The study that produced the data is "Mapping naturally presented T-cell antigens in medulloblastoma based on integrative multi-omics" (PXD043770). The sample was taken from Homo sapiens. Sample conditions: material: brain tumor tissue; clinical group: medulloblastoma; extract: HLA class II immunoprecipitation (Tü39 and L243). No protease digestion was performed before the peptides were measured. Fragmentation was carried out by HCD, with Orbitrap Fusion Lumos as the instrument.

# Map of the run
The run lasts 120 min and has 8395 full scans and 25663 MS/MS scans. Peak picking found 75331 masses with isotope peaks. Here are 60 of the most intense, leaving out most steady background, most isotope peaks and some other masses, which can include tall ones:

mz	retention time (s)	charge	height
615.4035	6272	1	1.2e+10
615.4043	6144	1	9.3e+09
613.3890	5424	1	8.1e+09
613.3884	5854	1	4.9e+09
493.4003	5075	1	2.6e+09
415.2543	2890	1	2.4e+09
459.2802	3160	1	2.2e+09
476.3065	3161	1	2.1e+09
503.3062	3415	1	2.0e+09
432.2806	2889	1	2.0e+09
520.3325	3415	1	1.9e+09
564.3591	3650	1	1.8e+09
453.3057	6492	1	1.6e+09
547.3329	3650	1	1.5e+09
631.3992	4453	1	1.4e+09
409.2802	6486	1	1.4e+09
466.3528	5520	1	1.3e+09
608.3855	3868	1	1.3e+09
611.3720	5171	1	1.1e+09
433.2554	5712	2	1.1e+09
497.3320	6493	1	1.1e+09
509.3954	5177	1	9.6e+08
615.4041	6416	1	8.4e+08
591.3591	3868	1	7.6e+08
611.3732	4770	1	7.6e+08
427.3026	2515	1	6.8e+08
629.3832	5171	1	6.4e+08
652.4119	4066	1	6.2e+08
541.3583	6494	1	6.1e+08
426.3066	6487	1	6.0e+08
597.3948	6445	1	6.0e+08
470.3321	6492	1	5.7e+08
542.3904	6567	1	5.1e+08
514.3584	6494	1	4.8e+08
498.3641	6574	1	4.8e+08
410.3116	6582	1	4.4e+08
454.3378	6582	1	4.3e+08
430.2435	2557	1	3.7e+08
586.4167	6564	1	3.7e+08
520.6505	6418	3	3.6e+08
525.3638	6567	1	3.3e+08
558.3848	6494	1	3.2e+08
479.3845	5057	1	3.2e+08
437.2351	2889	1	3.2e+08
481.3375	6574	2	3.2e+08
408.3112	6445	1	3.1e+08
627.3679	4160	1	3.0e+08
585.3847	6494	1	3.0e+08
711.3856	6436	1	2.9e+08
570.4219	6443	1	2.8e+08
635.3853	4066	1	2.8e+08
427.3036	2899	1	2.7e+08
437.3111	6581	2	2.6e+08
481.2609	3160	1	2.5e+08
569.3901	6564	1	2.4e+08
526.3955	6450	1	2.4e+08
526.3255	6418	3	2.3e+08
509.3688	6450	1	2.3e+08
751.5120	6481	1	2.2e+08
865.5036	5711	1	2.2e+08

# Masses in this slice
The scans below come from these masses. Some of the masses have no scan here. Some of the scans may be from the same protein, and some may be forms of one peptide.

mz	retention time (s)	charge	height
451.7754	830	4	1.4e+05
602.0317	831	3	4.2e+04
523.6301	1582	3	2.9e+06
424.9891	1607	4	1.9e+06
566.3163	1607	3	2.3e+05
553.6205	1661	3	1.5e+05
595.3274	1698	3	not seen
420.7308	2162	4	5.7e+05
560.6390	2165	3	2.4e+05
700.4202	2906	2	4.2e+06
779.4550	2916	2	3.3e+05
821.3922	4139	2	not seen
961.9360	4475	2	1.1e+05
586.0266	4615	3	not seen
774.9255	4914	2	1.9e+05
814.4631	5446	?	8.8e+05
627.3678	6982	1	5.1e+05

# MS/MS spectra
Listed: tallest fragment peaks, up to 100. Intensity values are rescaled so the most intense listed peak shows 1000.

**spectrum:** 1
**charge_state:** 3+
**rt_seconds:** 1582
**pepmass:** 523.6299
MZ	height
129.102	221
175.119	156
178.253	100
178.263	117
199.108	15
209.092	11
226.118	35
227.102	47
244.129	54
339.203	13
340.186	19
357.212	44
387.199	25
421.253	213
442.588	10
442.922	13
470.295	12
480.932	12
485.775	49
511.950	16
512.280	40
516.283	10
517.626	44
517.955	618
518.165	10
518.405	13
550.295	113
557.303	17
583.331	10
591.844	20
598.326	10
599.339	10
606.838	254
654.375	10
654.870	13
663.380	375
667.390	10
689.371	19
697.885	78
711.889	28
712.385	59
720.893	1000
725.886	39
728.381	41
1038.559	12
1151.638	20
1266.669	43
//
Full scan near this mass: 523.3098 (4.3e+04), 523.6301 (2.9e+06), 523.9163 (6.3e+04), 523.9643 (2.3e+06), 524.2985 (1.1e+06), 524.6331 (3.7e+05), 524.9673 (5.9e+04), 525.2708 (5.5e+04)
Ions assigned: {"175.119": "y1 +R", "387.199": "y3 +PD", "557.303": "y5 +AV", "421.253": "y7++ +KR", "485.775": "y8++ +E", "550.295": "y9++ +E", "606.838": "y10++ +L", "663.380": "y11++ +I", "442.588": "y11+++", "720.893": "y12++ +D", "480.932": "y12+++", "244.129": "b2 +KD", "357.212": "b3 +I", "470.295": "b4 +L", "599.339": "b5 +E", "728.381": "b6 +E", "591.844": "b10++", "697.885": "b12++ +PD", "598.326": "y10-NH3++", "654.375": "y11-H2O++", "654.870": "y11-NH3++", "711.889": "y12-H2O++", "712.385": "y12-NH3++", "226.118": "b2-H2O", "227.102": "b2-NH3", "339.203": "b3-H2O", "340.186": "b3-NH3", "583.331": "b10-NH3++", "689.371": "b12-NH3++", "517.626": "prec-H2O+++", "517.955": "prec-NH3+++", "442.922": "y11+++ iso1"}
Peptide candidates:
- KDILEEKRAVPDR: very high, 99%
Protein: HLA class II histocompatibility antigen, DP beta 1 chain (HLA-DPB1, P04440)

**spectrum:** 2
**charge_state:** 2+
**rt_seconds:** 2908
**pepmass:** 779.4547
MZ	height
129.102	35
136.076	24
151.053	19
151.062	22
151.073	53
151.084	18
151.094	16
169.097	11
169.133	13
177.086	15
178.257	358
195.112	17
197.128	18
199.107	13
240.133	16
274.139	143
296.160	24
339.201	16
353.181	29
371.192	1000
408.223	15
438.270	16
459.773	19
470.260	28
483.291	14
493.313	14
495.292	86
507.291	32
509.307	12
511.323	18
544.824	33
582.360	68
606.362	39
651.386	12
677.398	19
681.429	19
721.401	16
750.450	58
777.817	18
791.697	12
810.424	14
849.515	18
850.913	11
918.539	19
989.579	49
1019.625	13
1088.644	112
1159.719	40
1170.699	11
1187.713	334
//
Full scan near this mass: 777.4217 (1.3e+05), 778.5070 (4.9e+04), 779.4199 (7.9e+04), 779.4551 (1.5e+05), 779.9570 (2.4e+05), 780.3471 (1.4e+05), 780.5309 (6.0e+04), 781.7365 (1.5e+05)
Ions assigned: {"177.086": "y2 +TG", "274.139": "y3 +P", "371.192": "y4 +P", "470.260": "y5 +V", "197.128": "b2 +VP", "511.323": "b5 +SKV", "582.360": "b6 +A", "750.450": "b8 +PA", "918.539": "b10 +PA", "459.773": "b10++", "989.579": "b11 +A", "495.292": "b11++", "1088.644": "b12 +V", "544.824": "b12++", "1187.713": "b13 +V", "353.181": "y4-H2O", "721.401": "y16-NH3++", "493.313": "b5-H2O", "169.133": "a2", "1159.719": "a13", "169.097": "int. AP", "195.112": "int. PP", "199.107": "int. PT", "240.133": "int. APA", "296.160": "int. PPT", "339.201": "int. VAPA", "408.223": "int. PAPAA", "438.270": "int. PAAVV", "483.291": "int. PSKVA", "507.291": "int. PAPAAV"}
Peptide candidates:
- VPSKVAPAPAAVVPPTG: very high, 99%
Protein: Dihydrolipoyllysine-residue acetyltransferase component of pyruvate dehydrogenase complex, mitochondrial (DLAT, P10515)

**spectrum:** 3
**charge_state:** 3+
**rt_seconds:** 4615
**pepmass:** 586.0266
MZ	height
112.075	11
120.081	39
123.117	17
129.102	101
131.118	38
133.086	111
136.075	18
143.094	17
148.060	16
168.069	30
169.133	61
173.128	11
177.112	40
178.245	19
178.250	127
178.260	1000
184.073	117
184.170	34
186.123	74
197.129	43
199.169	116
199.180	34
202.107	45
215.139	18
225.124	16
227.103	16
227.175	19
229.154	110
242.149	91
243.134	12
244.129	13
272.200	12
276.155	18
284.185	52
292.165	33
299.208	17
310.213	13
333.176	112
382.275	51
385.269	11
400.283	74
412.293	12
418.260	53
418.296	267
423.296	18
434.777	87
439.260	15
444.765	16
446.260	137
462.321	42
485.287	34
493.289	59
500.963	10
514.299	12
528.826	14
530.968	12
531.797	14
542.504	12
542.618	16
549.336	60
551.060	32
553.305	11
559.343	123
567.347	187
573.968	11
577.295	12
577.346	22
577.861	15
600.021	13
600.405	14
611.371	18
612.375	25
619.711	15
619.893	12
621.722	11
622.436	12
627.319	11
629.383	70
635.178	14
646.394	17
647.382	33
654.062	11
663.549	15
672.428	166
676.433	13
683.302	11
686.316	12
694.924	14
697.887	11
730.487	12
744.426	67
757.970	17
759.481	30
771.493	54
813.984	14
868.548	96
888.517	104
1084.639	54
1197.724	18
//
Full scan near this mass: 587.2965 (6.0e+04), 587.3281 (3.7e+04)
Ions assigned: {"148.060": "y1 +E", "276.155": "y2 +K", "333.176": "y3 +G", "446.260": "y4 +L", "559.343": "y5 +L", "672.428": "y6 +L", "771.493": "y7 +V", "868.548": "y8 +P", "434.777": "y8++", "676.433": "y12++", "757.970": "y13++ +Y", "242.149": "b2 +LQ", "646.394": "b5 +YKL", "759.481": "b6 +L", "888.517": "b7 +E", "444.765": "b7++", "493.289": "b8++ +P", "1084.639": "b9 +V", "1197.724": "b10 +L", "225.124": "b2-NH3", "299.208": "int. LGK", "310.213": "int. PVL", "412.293": "int. LLGK", "423.296": "int. PVLL", "136.075": "immonium Y"}
Peptide candidates:
- LQYKLLEPVLLLGKE: very high, 99%
Protein: Small ribosomal subunit protein uS9 (RPS16, P62249)

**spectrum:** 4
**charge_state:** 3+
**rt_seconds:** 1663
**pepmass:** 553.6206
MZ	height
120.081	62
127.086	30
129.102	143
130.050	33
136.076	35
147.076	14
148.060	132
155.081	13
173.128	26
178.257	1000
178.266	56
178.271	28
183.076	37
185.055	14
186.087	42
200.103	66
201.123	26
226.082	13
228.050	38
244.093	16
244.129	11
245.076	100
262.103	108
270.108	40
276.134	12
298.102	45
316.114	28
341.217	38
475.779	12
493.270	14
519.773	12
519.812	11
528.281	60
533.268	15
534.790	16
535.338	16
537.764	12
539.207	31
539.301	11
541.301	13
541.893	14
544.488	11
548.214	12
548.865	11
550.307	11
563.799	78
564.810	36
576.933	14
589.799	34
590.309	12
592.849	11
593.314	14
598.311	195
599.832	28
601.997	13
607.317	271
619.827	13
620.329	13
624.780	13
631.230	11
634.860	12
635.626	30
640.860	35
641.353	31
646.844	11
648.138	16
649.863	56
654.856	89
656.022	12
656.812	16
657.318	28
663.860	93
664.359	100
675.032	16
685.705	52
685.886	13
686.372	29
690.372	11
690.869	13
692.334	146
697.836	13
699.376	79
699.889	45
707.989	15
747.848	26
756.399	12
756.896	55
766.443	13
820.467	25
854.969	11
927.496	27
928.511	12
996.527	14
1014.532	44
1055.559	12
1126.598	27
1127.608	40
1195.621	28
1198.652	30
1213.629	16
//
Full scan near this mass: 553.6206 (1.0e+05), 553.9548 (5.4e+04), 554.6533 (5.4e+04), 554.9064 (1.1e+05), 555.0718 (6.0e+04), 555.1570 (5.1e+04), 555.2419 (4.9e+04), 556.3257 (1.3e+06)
Ions assigned: {"148.060": "y1 +E", "262.103": "y2 +N", "200.103": "b2 +AQ", "1055.559": "b10", "528.281": "b10++", "1126.598": "b11 +A", "563.799": "b11++", "1213.629": "b12 +S", "607.317": "b12++", "663.860": "b13++ +L", "699.376": "b14++ +A", "756.399": "b15++ +N", "130.050": "y1-H2O", "244.093": "y2-H2O", "245.076": "y2-NH3", "316.114": "y3-NH3", "657.318": "y7-H2O", "183.076": "b2-NH3", "519.773": "b10-NH3++", "1195.621": "b12-H2O", "598.311": "b12-H2O++", "654.856": "b13-H2O++", "690.372": "b14-H2O++", "690.869": "b14-NH3++", "664.359": "b13++ iso1"}
Peptide candidates:
- AQKIRSGENAASLANE: high, 90%
Protein: Adhesion G protein-coupled receptor L2 (ADGRL2, O95490)

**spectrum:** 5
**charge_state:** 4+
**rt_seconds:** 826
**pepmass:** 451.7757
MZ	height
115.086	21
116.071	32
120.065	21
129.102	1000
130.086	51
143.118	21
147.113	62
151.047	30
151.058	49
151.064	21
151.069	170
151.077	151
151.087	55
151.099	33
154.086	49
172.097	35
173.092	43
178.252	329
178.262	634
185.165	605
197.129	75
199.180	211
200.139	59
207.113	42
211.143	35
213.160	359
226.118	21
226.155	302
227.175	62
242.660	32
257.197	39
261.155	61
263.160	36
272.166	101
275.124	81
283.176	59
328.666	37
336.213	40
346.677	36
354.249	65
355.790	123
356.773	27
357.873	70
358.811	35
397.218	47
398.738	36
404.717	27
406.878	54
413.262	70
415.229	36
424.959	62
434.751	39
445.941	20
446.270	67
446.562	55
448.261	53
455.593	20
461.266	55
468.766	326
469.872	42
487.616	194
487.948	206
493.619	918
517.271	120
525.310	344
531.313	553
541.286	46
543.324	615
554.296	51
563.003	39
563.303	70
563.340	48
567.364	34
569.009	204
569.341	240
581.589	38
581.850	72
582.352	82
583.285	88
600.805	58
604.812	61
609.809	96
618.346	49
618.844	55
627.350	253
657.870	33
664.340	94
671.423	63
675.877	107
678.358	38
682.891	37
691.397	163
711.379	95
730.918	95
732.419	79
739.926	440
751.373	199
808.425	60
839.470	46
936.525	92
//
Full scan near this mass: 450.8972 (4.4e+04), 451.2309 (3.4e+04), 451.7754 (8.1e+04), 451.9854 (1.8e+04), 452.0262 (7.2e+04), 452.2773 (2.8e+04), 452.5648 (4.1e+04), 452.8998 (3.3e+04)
Ions assigned: {"147.113": "y1 +K", "261.155": "y2 +N", "446.270": "y4 +GK", "543.324": "y5 +P", "272.166": "y5++", "671.423": "y6 +K", "336.213": "y6++", "448.261": "y8++ +SH", "563.303": "y10++ +TE", "627.350": "y11++ +K", "691.397": "y12++ +K", "461.266": "y12+++", "739.926": "y13++ +P", "493.619": "y13+++", "531.313": "y14+++ +L", "398.738": "y14++++", "569.009": "y15+++ +L", "213.160": "b2 +VL", "129.102": "y1-H2O", "130.086": "y1-NH3", "554.296": "y10-H2O++", "618.346": "y11-H2O++", "618.844": "y11-NH3++", "682.891": "y12-NH3++", "730.918": "y13-H2O++", "185.165": "a2", "283.176": "int. KPG", "354.249": "int. PKK", "397.218": "int. PGKN", "569.341": "y15+++ iso1"}
Peptide candidates:
- VLLPKKTESHKPGKNK: very high, 99%
Protein: Histone H2A type 2-B (H2AC21, Q8IUE6)

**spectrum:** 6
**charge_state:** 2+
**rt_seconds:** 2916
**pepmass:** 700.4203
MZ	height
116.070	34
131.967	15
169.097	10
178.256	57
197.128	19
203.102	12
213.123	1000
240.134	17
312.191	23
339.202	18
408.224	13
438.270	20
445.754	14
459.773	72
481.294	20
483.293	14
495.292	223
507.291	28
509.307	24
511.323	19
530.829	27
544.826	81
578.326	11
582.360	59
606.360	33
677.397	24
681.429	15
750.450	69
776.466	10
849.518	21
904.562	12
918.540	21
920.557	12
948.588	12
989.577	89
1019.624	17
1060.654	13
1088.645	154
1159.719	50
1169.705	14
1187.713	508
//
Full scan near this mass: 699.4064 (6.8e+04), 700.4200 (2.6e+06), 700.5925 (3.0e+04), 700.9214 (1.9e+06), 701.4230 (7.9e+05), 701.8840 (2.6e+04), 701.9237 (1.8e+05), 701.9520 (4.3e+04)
Compared with scan 2, the neutral mass is about 158.07 Da lighter. Recurring here: scan 2's b8, b10, b10++, b11, b11++, b12, b12++ and b13. Shifted by that mass: that scan's y3 to 116.070 (y1 here), y4 to 213.123 (y2 here), y5 to 312.191 (y3 here).
Ions assigned: {"116.070": "y1 +P", "213.123": "y2 +P", "312.191": "y3 +V", "197.128": "b2 +VP", "511.323": "b5 +SKV", "582.360": "b6 +A", "750.450": "b8 +PA", "918.540": "b10 +PA", "459.773": "b10++", "989.577": "b11 +A", "495.292": "b11++", "1088.645": "b12 +V", "544.826": "b12++", "1187.713": "b13 +V", "1169.705": "b13-H2O", "1060.654": "a12", "1159.719": "a13", "169.097": "int. AP", "240.134": "int. APA", "339.202": "int. VAPA", "408.224": "int. PAPAA", "438.270": "int. PAAVV", "483.293": "int. PSKVA", "507.291": "int. PAPAAV"}
Peptide candidates:
- VPSKVAPAPAAVVPP: very high, 99%
Protein: Dihydrolipoyllysine-residue acetyltransferase component of pyruvate dehydrogenase complex, mitochondrial (DLAT, P10515)

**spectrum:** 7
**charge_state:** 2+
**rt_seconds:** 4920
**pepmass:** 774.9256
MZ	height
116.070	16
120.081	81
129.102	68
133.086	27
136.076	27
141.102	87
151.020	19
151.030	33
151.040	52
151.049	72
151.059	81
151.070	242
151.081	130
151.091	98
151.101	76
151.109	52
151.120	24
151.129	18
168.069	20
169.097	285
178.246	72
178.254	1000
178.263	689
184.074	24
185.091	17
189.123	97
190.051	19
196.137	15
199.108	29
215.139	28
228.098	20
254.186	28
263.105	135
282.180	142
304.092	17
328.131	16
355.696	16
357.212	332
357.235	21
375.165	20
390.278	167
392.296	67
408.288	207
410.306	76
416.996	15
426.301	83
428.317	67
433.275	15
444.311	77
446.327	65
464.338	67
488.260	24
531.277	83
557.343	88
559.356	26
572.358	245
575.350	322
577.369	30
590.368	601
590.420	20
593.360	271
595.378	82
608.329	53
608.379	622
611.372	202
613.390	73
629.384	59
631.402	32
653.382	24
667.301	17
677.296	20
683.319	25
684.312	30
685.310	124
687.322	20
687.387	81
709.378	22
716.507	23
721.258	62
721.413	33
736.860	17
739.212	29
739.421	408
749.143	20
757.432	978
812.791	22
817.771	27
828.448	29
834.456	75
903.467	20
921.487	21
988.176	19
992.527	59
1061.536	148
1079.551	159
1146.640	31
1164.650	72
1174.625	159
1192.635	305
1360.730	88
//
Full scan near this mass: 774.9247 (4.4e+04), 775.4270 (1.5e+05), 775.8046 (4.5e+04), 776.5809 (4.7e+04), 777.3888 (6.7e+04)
Ions assigned: {"189.123": "y2 +LG", "357.212": "y4 +PA", "687.387": "b6", "834.456": "b7 +F", "921.487": "b8 +S", "992.527": "b9 +A", "1079.551": "b10 +S", "1192.635": "b11 +L", "1360.730": "b13 +PA", "903.467": "b8-H2O", "1061.536": "b10-H2O", "531.277": "b10-H2O++", "1174.625": "b11-H2O", "1164.650": "a11", "120.081": "immonium F"}
Peptide candidates:
- HPPELLFSASLPALG: very high, 99%
Protein: Lysosomal alpha-mannosidase (MAN2B1, O00754)

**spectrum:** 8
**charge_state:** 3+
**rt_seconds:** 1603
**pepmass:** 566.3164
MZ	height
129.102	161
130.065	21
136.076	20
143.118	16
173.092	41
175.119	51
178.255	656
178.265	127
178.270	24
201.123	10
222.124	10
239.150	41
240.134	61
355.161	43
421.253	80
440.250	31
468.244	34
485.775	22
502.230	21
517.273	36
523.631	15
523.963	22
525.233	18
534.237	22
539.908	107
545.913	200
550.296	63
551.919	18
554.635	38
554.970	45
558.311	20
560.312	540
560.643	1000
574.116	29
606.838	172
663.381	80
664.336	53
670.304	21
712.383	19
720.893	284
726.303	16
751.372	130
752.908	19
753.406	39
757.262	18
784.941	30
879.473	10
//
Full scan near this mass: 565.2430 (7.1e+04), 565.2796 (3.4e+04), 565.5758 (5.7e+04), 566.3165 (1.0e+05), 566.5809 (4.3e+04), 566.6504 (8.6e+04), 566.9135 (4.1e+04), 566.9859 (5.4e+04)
Compared with scan 1, the neutral mass is about 128.06 Da heavier. Recurring here: scan 1's y1, y7++, y8++, y9++, y10++, y11++ and y12++. Moved by the same mass, divided by the ion's charge: that scan's y12+++ to 523.631 (y13+++ here).
Ions assigned: {"175.119": "y1 +R", "421.253": "y7++", "485.775": "y8++ +E", "550.296": "y9++ +E", "606.838": "y10++ +L", "663.381": "y11++ +I", "720.893": "y12++ +D", "784.941": "y13++ +K", "523.631": "y13+++", "712.383": "y12-NH3++", "239.150": "b2-H2O", "240.134": "b2-NH3", "355.161": "b3-NH3", "468.244": "b4-NH3", "752.908": "b13-H2O++", "753.406": "b13-NH3++", "560.312": "prec-H2O+++", "560.643": "prec-NH3+++", "523.963": "y13+++ iso1"}
Peptide candidates:
- QKDILEEKRAVPDR: very high, 99%
Protein: HLA class II histocompatibility antigen, DP beta 1 chain (HLA-DPB1, P04440)

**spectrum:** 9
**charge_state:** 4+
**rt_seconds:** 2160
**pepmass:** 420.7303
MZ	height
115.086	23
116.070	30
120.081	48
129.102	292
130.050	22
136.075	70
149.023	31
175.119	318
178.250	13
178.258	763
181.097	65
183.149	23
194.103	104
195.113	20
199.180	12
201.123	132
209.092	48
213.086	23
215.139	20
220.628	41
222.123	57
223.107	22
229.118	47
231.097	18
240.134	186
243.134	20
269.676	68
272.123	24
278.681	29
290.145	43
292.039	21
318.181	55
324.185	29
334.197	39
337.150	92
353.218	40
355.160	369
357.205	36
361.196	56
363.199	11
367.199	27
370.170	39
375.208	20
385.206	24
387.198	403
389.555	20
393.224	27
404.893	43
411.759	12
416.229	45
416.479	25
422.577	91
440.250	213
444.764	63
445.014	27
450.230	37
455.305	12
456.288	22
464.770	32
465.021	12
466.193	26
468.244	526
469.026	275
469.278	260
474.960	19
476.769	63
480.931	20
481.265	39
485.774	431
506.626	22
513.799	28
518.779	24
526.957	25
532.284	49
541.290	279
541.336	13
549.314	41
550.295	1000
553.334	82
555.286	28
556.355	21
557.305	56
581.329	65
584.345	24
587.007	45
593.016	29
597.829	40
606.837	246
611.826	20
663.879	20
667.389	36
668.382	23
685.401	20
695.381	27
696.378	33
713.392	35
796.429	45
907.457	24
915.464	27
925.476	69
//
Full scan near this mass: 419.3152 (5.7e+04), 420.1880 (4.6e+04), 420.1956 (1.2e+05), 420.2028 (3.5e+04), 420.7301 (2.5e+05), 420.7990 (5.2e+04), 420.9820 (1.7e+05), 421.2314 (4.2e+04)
Compared with scan 8, this peptide measures about 17.04 Da lighter. Recurring here: that scan's y1, y8++, y9++ and y10++.
Ions assigned: {"175.119": "y1 +R", "290.145": "y2 +D", "387.198": "y3 +P", "194.103": "y3++", "557.305": "y5 +AV", "357.205": "y6++ +R", "485.774": "y8++ +EK", "324.185": "y8+++", "550.295": "y9++ +E", "367.199": "y9+++", "606.837": "y10++ +L", "404.893": "y10+++", "480.931": "y12+++ +DI", "240.134": "b2 +(pyro)-QK", "355.160": "b3 +D", "468.244": "b4 +I", "581.329": "b5 +L", "375.208": "b9+++", "597.829": "b10++ +A", "370.170": "y3-NH3", "696.378": "y6-NH3", "476.769": "y8-H2O++", "541.290": "y9-H2O++", "222.123": "b2-H2O", "223.107": "b2-NH3", "337.150": "b3-H2O", "450.230": "b4-H2O", "440.250": "a4", "553.334": "a5", "416.229": "prec-H2O++++", "416.479": "prec-NH3++++", "201.123": "int. DI-CO", "213.086": "int. PD", "215.139": "int. LE-CO", "229.118": "int. DI", "243.134": "int. LE", "455.305": "int. KRAV"}
Peptide candidates:
- (pyro)-QKDILEEKRAVPDR: high, 90%
Protein: HLA class II histocompatibility antigen, DP beta 1 chain (HLA-DPB1, P04440)

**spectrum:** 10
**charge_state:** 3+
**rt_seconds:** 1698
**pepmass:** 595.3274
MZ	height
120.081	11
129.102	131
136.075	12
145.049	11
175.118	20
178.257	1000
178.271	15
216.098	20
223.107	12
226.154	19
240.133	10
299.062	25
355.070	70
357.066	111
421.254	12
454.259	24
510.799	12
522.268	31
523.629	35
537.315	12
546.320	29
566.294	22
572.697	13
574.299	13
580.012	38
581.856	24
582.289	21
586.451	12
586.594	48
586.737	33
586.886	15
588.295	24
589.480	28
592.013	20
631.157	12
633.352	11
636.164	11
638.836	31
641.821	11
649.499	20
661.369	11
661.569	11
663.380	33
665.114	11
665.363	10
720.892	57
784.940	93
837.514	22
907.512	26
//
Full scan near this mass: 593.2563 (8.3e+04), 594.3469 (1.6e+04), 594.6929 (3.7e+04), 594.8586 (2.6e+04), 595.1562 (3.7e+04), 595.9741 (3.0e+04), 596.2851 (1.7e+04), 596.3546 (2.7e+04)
Compared with scan 8, the neutral mass is about 87.03 Da heavier. Recurring here: scan 8's y1, y7++, y11++, y12++, y13++ and y13+++.
Ions assigned: {"175.118": "y1 +R", "421.254": "y7++", "663.380": "y11++", "720.892": "y12++ +D", "784.940": "y13++ +K", "523.629": "y13+++", "216.098": "b2 +SQ"}
Peptide candidates:
- SQKDILEEKRAVPDR: high, 90%
Protein: HLA class II histocompatibility antigen, DP beta 1 chain (HLA-DPB1, P04440)

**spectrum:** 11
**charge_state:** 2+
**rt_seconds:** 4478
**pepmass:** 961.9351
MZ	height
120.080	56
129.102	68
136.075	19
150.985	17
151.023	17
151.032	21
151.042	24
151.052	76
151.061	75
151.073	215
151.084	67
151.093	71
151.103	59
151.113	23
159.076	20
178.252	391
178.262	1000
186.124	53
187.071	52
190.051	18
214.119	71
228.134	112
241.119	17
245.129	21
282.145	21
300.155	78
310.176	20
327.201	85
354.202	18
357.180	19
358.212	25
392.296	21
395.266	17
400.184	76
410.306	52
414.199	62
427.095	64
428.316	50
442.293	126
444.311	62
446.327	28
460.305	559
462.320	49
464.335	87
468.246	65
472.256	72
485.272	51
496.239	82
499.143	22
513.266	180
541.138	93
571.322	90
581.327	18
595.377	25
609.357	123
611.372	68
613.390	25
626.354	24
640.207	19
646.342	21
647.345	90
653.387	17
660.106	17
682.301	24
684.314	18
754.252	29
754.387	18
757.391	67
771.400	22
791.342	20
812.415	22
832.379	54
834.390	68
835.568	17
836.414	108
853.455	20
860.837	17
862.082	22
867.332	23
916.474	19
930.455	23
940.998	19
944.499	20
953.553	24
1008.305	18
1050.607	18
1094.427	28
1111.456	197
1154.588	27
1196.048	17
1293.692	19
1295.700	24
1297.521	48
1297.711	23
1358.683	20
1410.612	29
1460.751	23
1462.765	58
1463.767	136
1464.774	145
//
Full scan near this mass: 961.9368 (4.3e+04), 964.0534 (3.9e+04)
Ions assigned: none
Peptide candidates: unassigned

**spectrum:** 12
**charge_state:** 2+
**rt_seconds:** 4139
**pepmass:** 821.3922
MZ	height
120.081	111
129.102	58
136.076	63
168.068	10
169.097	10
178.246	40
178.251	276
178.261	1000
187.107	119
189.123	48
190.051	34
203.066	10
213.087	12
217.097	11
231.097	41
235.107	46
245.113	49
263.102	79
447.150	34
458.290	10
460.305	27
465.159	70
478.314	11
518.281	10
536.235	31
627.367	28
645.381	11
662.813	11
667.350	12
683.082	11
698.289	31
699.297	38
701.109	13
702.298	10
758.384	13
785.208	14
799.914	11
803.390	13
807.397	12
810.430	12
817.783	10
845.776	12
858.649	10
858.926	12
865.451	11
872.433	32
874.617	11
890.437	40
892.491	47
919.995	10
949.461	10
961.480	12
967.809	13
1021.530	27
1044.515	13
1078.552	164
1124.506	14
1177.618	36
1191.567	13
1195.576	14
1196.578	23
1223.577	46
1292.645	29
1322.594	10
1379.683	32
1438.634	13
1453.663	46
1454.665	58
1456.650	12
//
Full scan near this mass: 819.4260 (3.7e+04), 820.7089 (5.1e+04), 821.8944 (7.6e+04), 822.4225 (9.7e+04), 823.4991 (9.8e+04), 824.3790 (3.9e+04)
Ions assigned: {"189.123": "y2 +LG", "518.281": "y5 +VTE", "892.491": "y8 +FRA", "1021.530": "y9 +E", "1078.552": "y10 +G", "1177.618": "y11 +V", "1292.645": "y12 +D", "1379.683": "y13 +S", "263.102": "b2 +FD", "465.159": "b4 +SD", "1124.506": "b10", "1223.577": "b11 +V", "662.813": "b12++ +T", "1453.663": "b13 +E", "447.150": "b4-H2O", "235.107": "a2", "1195.576": "a11", "120.081": "immonium F", "1454.665": "b13 iso1"}
Peptide candidates:
- FDSDVGEFRAVTELG: very high, 99%
Protein: HLA class II histocompatibility antigen, DP beta 1 chain (HLA-DPB1, P04440) (or a close relative)

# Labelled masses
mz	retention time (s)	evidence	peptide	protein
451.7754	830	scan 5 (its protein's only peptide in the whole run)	VLLPKKTESHKPGKNK	H2AC21 (rests on one peptide)
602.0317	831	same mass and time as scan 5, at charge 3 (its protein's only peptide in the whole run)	VLLPKKTESHKPGKNK	H2AC21 (rests on one peptide)
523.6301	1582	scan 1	KDILEEKRAVPDR	HLA-DPB1
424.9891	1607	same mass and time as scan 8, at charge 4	QKDILEEKRAVPDR	HLA-DPB1
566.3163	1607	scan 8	QKDILEEKRAVPDR	HLA-DPB1
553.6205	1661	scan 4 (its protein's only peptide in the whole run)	AQKIRSGENAASLANE	ADGRL2 (rests on one peptide)
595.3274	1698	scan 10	SQKDILEEKRAVPDR	HLA-DPB1
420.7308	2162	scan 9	(pyro)-QKDILEEKRAVPDR	HLA-DPB1
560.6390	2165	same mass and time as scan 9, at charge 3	(pyro)-QKDILEEKRAVPDR	HLA-DPB1
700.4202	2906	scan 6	VPSKVAPAPAAVVPP	DLAT
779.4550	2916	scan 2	VPSKVAPAPAAVVPPTG	DLAT
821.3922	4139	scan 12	FDSDVGEFRAVTELG	HLA-DPB1 (or a close relative)
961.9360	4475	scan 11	unassigned	-
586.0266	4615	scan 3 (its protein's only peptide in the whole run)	LQYKLLEPVLLLGKE	RPS16 (rests on one peptide)
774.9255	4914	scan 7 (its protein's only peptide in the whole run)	HPPELLFSASLPALG	MAN2B1 (rests on one peptide)
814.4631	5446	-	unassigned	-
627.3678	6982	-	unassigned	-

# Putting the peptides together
- Scans 1, 8, 9, 10 and 12: 4 peptides of HLA class II histocompatibility antigen, DP beta 1 chain (HLA-DPB1, P04440). These scans cover residues 67-81 and 90-104 of its 258 residues. 1 of the peptides could also come from a close relative.
- Scans 2 and 6: 2 peptides of Dihydrolipoyllysine-residue acetyltransferase component of pyruvate dehydrogenase complex, mitochondrial (DLAT, P10515). These scans cover residues 393-409 of its 647 residues.